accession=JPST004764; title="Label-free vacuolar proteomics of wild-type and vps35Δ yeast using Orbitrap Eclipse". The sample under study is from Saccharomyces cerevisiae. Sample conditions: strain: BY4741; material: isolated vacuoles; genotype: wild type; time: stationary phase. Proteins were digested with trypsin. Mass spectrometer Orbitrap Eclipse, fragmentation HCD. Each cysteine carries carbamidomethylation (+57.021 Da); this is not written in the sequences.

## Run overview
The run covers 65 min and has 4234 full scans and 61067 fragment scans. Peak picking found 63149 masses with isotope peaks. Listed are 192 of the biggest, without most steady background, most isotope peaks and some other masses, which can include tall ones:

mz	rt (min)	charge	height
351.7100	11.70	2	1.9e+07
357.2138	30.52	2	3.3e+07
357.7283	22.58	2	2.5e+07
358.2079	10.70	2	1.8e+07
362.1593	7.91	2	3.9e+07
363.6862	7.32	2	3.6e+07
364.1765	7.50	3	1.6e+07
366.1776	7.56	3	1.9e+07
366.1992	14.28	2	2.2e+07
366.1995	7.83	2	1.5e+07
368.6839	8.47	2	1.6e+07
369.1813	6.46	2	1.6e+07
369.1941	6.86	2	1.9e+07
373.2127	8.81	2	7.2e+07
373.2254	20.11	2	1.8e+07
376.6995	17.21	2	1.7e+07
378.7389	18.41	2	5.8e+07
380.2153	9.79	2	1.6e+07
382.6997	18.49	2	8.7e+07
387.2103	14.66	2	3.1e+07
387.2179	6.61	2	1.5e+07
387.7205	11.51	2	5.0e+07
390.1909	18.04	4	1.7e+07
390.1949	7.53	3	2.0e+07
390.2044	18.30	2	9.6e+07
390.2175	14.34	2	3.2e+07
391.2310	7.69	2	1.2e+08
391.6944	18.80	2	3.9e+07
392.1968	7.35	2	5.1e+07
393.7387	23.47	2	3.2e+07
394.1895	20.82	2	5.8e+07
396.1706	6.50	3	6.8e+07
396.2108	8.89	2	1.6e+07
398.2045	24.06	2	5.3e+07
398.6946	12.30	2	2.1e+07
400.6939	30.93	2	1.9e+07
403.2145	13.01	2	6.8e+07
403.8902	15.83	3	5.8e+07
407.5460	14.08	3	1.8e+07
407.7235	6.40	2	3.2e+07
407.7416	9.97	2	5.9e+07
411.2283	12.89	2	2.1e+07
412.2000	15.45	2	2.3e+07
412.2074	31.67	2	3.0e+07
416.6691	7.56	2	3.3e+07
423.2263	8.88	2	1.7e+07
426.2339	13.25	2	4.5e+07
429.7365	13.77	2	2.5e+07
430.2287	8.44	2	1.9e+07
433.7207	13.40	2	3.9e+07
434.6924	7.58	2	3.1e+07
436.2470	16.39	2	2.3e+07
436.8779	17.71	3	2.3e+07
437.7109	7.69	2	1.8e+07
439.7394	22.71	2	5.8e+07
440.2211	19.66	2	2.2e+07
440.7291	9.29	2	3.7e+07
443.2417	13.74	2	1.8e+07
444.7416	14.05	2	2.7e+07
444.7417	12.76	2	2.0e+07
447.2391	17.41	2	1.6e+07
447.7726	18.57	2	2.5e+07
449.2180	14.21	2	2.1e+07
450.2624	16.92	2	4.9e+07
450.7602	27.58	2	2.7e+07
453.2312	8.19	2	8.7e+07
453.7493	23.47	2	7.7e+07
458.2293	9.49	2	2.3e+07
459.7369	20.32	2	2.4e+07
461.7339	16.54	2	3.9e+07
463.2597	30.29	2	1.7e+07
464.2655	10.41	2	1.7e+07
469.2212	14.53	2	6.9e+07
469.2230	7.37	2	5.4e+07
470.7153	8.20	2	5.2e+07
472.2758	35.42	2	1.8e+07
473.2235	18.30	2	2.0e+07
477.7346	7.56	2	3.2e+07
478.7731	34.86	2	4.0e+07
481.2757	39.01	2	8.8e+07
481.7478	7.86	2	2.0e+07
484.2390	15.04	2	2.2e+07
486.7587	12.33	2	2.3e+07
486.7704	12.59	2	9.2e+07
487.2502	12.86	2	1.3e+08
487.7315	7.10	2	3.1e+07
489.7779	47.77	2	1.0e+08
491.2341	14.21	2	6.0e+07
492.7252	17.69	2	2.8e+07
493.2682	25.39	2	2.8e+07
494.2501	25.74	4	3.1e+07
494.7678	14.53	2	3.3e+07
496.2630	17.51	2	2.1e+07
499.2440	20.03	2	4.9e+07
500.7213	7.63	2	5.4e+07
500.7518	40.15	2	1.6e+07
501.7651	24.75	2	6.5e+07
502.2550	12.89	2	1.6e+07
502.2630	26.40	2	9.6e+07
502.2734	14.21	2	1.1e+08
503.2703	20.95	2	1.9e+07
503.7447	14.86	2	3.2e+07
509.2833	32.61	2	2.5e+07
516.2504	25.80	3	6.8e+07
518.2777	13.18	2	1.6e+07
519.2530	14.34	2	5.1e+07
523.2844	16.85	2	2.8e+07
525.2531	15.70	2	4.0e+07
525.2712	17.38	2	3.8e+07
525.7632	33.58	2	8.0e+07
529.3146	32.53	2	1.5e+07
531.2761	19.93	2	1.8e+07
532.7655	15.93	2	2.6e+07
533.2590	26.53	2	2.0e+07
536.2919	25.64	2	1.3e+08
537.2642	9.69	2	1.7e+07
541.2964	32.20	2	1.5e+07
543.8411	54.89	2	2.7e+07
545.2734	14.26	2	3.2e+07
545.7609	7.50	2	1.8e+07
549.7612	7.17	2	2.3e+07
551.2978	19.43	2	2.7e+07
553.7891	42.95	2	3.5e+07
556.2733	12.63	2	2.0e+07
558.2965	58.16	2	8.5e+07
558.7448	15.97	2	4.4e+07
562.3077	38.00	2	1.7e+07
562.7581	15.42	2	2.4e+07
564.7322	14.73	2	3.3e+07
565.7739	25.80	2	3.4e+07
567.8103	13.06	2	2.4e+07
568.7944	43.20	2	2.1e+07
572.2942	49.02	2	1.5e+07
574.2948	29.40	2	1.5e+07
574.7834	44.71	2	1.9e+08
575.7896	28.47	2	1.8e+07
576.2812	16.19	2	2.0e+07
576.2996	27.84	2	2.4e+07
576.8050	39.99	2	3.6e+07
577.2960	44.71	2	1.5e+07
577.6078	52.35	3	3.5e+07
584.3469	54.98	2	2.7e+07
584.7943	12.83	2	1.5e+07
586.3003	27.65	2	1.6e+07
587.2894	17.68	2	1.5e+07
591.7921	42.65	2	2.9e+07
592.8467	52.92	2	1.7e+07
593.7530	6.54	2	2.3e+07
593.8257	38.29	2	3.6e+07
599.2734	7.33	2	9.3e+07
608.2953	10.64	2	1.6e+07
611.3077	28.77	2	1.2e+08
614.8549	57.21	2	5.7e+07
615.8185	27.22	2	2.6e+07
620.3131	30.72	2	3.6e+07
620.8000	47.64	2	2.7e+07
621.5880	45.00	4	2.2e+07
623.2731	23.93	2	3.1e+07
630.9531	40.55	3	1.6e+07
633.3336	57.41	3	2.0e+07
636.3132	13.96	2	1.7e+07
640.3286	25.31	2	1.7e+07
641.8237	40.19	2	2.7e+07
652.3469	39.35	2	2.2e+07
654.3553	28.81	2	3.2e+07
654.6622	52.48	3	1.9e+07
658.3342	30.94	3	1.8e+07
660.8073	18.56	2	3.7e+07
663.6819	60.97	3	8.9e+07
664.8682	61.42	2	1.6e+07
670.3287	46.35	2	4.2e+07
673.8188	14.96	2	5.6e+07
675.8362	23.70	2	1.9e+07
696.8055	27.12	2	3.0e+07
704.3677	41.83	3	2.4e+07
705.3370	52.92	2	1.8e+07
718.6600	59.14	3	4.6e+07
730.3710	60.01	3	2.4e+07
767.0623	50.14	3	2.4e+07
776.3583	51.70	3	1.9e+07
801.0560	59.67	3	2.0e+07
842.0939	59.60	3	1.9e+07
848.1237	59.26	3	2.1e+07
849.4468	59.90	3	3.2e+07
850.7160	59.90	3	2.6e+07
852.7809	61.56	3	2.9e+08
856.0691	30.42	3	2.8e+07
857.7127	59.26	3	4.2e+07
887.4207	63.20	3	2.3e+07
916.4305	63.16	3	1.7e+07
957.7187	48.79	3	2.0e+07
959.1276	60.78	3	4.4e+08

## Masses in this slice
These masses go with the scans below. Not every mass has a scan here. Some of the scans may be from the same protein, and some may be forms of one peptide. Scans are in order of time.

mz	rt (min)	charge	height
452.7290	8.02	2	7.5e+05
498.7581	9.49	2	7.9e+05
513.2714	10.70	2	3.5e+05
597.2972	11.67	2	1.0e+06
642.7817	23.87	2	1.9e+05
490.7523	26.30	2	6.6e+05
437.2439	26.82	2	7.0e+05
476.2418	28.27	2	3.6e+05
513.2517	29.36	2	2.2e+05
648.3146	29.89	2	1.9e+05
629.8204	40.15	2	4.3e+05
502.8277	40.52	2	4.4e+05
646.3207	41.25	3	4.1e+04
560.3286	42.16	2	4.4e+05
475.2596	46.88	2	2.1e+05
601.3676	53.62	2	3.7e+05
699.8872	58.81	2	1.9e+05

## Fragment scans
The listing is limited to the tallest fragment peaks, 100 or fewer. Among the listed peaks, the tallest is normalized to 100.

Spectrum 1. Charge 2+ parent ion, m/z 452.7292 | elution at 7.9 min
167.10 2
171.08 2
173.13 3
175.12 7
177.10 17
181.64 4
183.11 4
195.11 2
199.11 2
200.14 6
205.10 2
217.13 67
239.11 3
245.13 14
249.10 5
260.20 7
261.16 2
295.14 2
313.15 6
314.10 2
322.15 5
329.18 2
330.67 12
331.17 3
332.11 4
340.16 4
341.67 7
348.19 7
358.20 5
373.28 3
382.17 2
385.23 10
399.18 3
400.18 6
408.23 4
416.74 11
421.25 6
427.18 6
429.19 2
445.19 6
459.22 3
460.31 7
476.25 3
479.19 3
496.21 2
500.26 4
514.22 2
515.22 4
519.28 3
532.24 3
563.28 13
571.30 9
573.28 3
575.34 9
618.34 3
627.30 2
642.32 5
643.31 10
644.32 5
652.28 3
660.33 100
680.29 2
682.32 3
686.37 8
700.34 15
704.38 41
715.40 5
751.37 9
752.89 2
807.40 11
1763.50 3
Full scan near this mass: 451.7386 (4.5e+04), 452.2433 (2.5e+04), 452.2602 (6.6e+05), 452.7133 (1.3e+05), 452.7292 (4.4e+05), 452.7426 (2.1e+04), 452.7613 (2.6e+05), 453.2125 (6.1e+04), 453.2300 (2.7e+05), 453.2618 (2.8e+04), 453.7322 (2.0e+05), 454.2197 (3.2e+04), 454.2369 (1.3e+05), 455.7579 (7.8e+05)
Peak identities:
261.16 → y2
348.19 → y3
476.25 → y4
563.28 → y5
660.33 → y6
330.67 → y6^2
807.40 → y7
245.13 → b2
459.22 → y4-NH3
642.32 → y6-H2O
643.31 → y6-NH3
217.13 → a2
295.14 → int(PSQ-H2O)
313.15 → int(PSQ)
400.18 → int(PSQS)
514.22 → int(PSQSN)
Proposed sequence: PFPSQSNK - 99%
Protein: Protein ORM2 (ORM2, Q06144)

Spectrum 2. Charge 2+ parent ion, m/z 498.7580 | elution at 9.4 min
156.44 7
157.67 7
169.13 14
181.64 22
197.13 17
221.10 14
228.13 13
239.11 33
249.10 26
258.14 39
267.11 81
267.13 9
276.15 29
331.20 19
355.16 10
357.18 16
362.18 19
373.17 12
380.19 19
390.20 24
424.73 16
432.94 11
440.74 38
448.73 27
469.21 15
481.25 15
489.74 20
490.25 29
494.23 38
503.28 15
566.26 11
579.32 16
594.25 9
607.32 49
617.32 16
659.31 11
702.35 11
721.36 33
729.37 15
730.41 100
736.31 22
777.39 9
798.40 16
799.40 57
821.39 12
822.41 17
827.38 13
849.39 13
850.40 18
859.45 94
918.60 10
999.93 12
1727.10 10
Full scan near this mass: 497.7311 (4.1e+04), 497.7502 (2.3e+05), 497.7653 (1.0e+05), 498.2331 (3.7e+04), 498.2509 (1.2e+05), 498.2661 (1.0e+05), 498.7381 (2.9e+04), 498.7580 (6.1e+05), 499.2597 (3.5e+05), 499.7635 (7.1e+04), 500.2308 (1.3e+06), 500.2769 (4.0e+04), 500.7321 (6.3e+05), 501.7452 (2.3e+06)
Peak identities:
276.15 → y2
390.20 → y3
503.28 → y4
617.32 → y5
730.41 → y6
859.45 → y7
267.11 → b2
380.19 → b3
494.23 → b4
607.32 → b5
721.36 → b6
850.40 → b7
258.14 → y2-H2O
373.17 → y3-NH3
249.10 → b2-H2O
362.18 → b3-H2O
239.11 → a2
579.32 → a5
490.25 → precursor-NH3^2
228.13 → int(LN)
357.18 → int(ELN)
Proposed sequence: HELNLNEK - 99%
Protein: Uncharacterized protein YHR202W (YHR202W, P38887)

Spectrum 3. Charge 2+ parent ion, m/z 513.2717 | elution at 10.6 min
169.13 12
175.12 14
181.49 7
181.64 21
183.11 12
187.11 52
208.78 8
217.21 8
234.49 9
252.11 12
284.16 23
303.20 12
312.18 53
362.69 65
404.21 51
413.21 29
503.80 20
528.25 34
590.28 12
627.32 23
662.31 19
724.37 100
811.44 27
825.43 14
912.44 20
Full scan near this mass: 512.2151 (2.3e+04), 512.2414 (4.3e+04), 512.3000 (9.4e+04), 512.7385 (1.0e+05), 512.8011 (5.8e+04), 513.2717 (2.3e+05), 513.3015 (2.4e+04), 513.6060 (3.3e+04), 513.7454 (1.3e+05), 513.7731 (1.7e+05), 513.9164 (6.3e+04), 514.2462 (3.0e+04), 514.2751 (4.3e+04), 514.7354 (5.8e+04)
Peak identities:
175.12 → y1
312.18 → y2
528.25 → y4
627.32 → y5
724.37 → y6
362.69 → y6^2
825.43 → y7
413.21 → y7^2
912.44 → y8
404.21 → y7-H2O^2
183.11 → b2-H2O
284.16 → b3-H2O
Proposed sequence: ISTPVTDHR - 99%
Protein: Protein ORM2 (ORM2, Q06144)

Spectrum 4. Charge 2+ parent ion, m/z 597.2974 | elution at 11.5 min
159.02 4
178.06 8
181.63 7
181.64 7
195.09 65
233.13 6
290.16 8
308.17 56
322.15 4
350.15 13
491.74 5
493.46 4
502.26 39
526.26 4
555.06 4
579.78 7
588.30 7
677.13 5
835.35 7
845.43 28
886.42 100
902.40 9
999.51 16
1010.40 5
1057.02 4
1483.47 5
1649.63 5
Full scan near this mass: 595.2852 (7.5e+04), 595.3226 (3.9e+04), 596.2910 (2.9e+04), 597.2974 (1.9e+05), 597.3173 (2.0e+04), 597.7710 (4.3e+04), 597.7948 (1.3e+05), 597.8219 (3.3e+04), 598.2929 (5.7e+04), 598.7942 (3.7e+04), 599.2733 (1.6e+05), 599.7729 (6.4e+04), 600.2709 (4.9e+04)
Peak identities:
502.26 → y4
886.42 → y8
999.51 → y9
195.09 → b2
308.17 → b3
491.74 → y9-NH3^2
290.16 → b3-H2O
Proposed sequence: GHLPATDPTER - 80%
Protein: Uncharacterized protein YHR202W (YHR202W, P38887), if the peptide is right

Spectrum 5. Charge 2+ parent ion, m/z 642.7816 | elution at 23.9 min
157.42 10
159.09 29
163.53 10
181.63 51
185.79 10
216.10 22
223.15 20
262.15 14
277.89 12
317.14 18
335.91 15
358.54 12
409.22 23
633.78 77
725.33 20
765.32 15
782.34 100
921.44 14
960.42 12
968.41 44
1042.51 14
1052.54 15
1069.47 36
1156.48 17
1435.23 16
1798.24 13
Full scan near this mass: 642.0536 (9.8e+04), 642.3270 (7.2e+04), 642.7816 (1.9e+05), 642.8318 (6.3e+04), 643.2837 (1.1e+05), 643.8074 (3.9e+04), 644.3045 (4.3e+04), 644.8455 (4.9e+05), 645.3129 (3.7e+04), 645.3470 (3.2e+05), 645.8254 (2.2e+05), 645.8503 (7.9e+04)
Peak identities:
262.15 → y2
409.22 → y3
725.33 → y6
782.34 → y7
968.41 → y8
1069.47 → y9
216.10 → b2
317.14 → b3
765.32 → y7-NH3
633.78 → precursor-H2O^2
159.09 → imm(W)
Proposed sequence: QSTWGNSDFSR - 99%
Protein: Putative aldehyde dehydrogenase-like protein YHR039C (MSC7, P38694)

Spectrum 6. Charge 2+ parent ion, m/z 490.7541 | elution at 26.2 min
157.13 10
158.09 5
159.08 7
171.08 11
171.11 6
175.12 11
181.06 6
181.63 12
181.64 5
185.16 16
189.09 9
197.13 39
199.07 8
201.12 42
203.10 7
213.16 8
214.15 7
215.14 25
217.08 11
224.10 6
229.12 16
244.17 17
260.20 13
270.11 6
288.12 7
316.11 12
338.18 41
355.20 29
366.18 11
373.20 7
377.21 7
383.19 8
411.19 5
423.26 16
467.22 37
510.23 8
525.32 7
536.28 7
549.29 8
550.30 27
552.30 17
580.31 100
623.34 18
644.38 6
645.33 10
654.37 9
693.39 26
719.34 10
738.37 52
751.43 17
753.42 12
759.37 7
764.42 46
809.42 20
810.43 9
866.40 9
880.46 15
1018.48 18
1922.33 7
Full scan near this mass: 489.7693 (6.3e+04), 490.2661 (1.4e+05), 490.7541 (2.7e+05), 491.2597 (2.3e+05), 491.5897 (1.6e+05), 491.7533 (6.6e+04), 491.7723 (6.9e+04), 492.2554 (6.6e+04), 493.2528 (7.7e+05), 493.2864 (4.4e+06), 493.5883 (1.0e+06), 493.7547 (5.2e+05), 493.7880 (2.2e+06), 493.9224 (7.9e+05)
Peak identities:
175.12 → y1
338.18 → y2
467.22 → y3
580.31 → y4
693.39 → y5
764.42 → y6
217.08 → b2
288.12 → b3
158.09 → y1-NH3
199.07 → b2-H2O
270.11 → b3-H2O
383.19 → b4-H2O
189.09 → a2
Proposed sequence: ESAILEYR - 99%
Protein: Uncharacterized protein YHR202W (YHR202W, P38887)

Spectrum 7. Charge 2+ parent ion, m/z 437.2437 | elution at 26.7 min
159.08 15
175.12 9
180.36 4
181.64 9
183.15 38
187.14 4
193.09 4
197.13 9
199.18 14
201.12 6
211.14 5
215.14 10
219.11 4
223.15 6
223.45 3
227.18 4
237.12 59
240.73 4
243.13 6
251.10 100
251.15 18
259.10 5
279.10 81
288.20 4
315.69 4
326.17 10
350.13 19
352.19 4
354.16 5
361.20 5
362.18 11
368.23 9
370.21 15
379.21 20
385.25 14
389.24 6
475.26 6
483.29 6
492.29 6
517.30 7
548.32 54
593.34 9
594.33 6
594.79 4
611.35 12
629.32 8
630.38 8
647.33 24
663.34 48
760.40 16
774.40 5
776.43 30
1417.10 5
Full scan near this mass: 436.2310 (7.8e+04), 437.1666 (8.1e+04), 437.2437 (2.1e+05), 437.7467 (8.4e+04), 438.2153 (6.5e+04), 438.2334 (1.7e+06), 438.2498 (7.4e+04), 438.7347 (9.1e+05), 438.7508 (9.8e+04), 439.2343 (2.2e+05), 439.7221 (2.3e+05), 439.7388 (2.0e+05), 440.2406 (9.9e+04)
Peak identities:
175.12 → y1
288.20 → y2
385.25 → y3
548.32 → y4
663.34 → y5
776.43 → y6
211.14 → b2
326.17 → b3
368.23 → y3-NH3
183.15 → a2
Proposed sequence: PLDYPIR - 99%
Protein: Putative aldehyde dehydrogenase-like protein YHR039C (MSC7, P38694)

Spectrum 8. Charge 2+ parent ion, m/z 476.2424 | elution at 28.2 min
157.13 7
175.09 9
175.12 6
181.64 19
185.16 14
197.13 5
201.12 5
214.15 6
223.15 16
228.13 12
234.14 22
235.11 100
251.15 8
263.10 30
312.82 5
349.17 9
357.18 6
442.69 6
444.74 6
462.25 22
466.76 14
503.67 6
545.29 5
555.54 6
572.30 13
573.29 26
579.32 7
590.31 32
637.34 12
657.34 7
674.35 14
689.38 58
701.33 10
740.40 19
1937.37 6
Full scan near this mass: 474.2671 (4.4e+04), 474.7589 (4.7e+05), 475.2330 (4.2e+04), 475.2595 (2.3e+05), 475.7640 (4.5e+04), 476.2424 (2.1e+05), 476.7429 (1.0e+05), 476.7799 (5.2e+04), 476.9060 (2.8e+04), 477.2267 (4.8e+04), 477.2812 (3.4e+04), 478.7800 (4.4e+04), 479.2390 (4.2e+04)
Peak identities:
234.14 → y2
349.17 → y3
462.25 → y4
590.31 → y5
689.38 → y6
263.10 → b2
572.30 → y5-H2O
573.29 → y5-NH3
235.11 → a2
228.13 → int(VQ)
357.18 → int(QLD)
Proposed sequence: DFVQLDSK - 99%
Protein: Uncharacterized protein YHR202W (YHR202W, P38887)

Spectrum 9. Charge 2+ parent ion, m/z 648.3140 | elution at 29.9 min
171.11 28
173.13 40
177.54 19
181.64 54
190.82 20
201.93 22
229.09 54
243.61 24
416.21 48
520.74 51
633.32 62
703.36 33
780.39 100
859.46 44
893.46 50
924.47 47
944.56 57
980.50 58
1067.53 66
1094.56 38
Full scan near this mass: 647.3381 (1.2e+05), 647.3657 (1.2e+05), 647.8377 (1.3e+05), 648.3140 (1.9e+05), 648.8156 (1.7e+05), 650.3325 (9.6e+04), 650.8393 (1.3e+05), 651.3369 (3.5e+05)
Peak identities:
633.32 → y5
780.39 → y6
893.46 → y7
980.50 → y8
1067.53 → y9
229.09 → b2
Proposed sequence: NNSSLFTEEVR - 99%
Protein: Protein LDB19 (LDB19, Q12502)

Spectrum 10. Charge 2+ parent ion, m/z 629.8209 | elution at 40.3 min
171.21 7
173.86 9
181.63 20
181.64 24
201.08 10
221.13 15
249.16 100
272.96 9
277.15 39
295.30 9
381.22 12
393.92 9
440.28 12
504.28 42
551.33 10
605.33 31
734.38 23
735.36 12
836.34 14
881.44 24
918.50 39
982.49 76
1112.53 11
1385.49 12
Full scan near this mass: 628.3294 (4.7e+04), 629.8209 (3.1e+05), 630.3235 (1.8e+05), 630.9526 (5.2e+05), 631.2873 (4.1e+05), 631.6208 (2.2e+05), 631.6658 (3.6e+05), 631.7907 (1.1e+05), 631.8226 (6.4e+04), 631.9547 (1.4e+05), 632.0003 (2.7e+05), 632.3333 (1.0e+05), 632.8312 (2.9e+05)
Peak identities:
504.28 → y4
605.33 → y5
734.38 → y6
881.44 → y7
982.49 → y8
277.15 → b2
1112.53 → b9
440.28 → y4-CH4SO
918.50 → y8-CH4SO
249.16 → a2
Proposed sequence: YITFETPIM(ox)K - 99%
Protein: Uncharacterized protein YHR202W (YHR202W, P38887)

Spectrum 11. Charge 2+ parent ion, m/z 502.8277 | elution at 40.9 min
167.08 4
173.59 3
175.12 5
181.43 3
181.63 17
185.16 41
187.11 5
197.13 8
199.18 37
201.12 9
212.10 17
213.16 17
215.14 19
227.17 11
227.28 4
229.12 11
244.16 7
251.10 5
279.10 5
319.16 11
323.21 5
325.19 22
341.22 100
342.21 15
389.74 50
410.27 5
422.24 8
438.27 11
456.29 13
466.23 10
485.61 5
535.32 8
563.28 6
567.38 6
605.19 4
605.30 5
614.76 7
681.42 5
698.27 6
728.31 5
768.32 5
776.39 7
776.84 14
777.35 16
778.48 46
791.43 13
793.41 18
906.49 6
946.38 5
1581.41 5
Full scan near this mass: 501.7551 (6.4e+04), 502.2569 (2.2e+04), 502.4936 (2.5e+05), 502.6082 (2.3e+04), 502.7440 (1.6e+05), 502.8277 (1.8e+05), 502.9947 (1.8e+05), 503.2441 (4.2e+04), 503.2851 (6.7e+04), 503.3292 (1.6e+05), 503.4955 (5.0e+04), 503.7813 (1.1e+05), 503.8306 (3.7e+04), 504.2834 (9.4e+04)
Peak identities:
244.16 → y2
341.22 → y3
567.38 → y5
778.48 → y7
389.74 → y7^2
227.17 → b2
438.27 → b4
323.21 → y3-H2O
199.18 → a2
410.27 → a4
212.10 → int(PN)
325.19 → int(LPN)
535.32 → int(PNLIP)
Proposed sequence: ILPNLIPPK - 80%
Protein: Uncharacterized protein YHR202W (YHR202W, P38887), if the peptide is right

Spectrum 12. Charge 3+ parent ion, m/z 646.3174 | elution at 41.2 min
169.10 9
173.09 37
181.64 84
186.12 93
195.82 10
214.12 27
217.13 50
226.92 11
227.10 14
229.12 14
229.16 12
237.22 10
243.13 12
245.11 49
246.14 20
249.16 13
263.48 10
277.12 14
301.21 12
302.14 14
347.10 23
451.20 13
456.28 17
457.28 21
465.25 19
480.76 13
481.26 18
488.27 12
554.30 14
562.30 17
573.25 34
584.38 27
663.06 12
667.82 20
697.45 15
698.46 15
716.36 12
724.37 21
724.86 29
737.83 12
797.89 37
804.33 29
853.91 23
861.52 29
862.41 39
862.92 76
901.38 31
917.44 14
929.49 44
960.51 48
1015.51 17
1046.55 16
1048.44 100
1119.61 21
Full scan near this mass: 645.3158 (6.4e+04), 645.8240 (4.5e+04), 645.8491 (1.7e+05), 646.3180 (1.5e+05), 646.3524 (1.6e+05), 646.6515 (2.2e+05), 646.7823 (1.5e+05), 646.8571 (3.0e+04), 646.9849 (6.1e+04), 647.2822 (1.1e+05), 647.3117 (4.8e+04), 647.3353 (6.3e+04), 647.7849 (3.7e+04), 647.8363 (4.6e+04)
Peak identities:
465.25 → y4
562.30 → y5
488.27 → y9^2
667.82 → y12^2
724.37 → y13^2
797.89 → y14^2
862.41 → y15^2
214.12 → b2
853.91 → y15-NH3^2
186.12 → a2
724.86 → y13^2+i
862.92 → y15^2+i
Proposed sequence: NVEFIEDDGTRVPFGNK - 90%
Protein: Uncharacterized protein YHR202W (YHR202W, P38887)

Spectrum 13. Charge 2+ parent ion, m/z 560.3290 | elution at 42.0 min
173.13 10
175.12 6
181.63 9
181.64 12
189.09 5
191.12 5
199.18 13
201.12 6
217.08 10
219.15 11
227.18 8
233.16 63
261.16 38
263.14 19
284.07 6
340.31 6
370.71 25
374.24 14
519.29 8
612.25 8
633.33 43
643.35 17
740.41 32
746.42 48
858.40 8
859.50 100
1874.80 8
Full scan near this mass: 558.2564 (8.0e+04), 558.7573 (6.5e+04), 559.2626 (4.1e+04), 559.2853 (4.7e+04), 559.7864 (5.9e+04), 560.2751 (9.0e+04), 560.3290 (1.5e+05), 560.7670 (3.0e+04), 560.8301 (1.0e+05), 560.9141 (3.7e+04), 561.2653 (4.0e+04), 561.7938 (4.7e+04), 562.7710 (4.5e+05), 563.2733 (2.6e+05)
Peak identities:
175.12 → y1
519.29 → y5
633.33 → y6
746.42 → y7
859.50 → y8
261.16 → b2
374.24 → b3
233.16 → a2
199.18 → int(IL-CO)
227.18 → int(IL)
Proposed sequence: FILINTGSVR - 99%
Protein: Uncharacterized protein YHR202W (YHR202W, P38887)

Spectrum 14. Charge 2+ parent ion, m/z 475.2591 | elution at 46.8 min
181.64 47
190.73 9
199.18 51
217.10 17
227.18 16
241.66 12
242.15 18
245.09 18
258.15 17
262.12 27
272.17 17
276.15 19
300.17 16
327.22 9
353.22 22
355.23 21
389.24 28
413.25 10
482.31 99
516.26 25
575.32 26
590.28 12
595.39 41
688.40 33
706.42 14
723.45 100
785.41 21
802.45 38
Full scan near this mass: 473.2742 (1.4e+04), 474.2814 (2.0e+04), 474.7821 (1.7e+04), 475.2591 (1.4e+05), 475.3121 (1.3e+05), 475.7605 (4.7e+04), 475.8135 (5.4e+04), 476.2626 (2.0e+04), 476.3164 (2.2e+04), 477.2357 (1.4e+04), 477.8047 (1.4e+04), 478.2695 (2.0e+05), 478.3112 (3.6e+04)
Peak identities:
276.15 → y2
389.24 → y3
575.32 → y4
688.40 → y5
802.45 → y6
262.12 → b2
258.15 → y2-H2O
245.09 → b2-NH3
Proposed sequence: FNLWLEK - 99%
Protein: Putative aldehyde dehydrogenase-like protein YHR039C (MSC7, P38694)

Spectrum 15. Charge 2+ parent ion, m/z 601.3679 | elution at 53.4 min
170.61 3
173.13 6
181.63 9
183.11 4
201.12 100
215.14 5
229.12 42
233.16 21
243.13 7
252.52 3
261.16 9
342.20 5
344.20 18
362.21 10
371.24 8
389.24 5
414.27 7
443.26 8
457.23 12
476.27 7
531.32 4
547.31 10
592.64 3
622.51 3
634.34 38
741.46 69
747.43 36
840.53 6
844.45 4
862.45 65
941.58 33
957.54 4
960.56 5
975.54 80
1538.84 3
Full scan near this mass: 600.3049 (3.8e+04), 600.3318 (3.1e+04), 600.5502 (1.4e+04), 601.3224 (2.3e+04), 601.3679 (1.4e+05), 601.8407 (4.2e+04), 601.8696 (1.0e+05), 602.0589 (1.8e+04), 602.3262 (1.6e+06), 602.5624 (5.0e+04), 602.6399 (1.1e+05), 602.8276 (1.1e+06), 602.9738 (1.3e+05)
Peak identities:
531.32 → y5
741.46 → y7
371.24 → y7^2
840.53 → y8
941.58 → y9
261.16 → b2
362.21 → b3
344.20 → b3-H2O
443.26 → b4-H2O
233.16 → a2
Proposed sequence: FITVPLVVASR - 90%
Protein: Uncharacterized protein YHR202W (YHR202W, P38887)
Likely interfering peptide: DILDISASLEK (2+), giving b2 229.12, b3 342.20, y3 389.24, b4 457.23, y5 547.31, y6 634.34, y7 747.43, y8 862.45, y9 975.54

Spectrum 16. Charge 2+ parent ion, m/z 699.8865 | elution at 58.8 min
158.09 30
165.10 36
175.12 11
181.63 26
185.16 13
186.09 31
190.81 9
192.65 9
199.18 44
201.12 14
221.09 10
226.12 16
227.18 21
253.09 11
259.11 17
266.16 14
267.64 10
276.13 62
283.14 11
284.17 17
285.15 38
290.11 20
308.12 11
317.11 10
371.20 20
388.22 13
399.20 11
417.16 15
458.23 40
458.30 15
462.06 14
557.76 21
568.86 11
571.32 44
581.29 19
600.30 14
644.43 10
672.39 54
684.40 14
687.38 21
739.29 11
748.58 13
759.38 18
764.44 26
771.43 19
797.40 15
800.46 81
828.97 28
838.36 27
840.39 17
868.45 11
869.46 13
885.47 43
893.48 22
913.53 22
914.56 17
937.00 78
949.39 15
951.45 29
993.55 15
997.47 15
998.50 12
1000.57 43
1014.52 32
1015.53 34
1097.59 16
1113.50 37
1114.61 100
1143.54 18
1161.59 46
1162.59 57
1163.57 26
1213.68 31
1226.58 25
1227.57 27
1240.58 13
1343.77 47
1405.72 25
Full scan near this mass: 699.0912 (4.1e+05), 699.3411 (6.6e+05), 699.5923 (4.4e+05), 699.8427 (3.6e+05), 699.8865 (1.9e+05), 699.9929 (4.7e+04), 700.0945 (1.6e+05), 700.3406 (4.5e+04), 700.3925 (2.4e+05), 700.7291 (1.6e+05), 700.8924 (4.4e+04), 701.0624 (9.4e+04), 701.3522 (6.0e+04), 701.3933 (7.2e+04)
Peak identities:
175.12 → y1
458.30 → y4
687.38 → y6
800.46 → y7
913.53 → y8
1000.57 → y9
1114.61 → y10
1213.68 → y11
186.09 → b2
285.15 → b3
399.20 → b4
1097.59 → y10-NH3
158.09 → a2
371.20 → a4
Proposed sequence: NAVNSIINDLGLR - 99%
Protein: Uncharacterized protein YHR202W (YHR202W, P38887)

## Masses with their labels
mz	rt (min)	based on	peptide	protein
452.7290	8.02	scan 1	PFPSQSNK	ORM2
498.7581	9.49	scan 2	HELNLNEK	YHR202W
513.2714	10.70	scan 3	ISTPVTDHR	ORM2
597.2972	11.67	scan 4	GHLPATDPTER (uncertain)	YHR202W, if the peptide is right
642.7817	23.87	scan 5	QSTWGNSDFSR	MSC7
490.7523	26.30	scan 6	ESAILEYR	YHR202W
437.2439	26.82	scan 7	PLDYPIR	MSC7
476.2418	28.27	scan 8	DFVQLDSK	YHR202W
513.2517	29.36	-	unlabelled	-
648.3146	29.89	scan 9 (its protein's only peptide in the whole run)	NNSSLFTEEVR	LDB19 (rests on one peptide)
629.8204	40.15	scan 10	YITFETPIM(ox)K	YHR202W
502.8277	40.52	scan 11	ILPNLIPPK (uncertain)	YHR202W, if the peptide is right
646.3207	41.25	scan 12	NVEFIEDDGTRVPFGNK	YHR202W
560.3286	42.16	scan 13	FILINTGSVR	YHR202W
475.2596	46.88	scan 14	FNLWLEK	MSC7
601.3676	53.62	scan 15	FITVPLVVASR	YHR202W
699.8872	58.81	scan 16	NAVNSIINDLGLR	YHR202W

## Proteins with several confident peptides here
- Scans 1 and 3: 2 peptides of Protein ORM2 (ORM2, Q06144). These scans cover residues 26-42 of its 216 residues.
- Scans 2, 6, 8, 10, 12, 13, 15 and 16: 8 peptides of Uncharacterized protein YHR202W (YHR202W, P38887). These scans cover residues 138-145, 161-187, 279-286, 361-368, 414-423, 448-458 and 562-574 of its 602 residues. Scans 4 and 11 may belong here too.
- Scans 5, 7 and 14: 3 peptides of Putative aldehyde dehydrogenase-like protein YHR039C (MSC7, P38694). These scans cover residues 22-28, 145-155 and 602-608 of its 644 residues.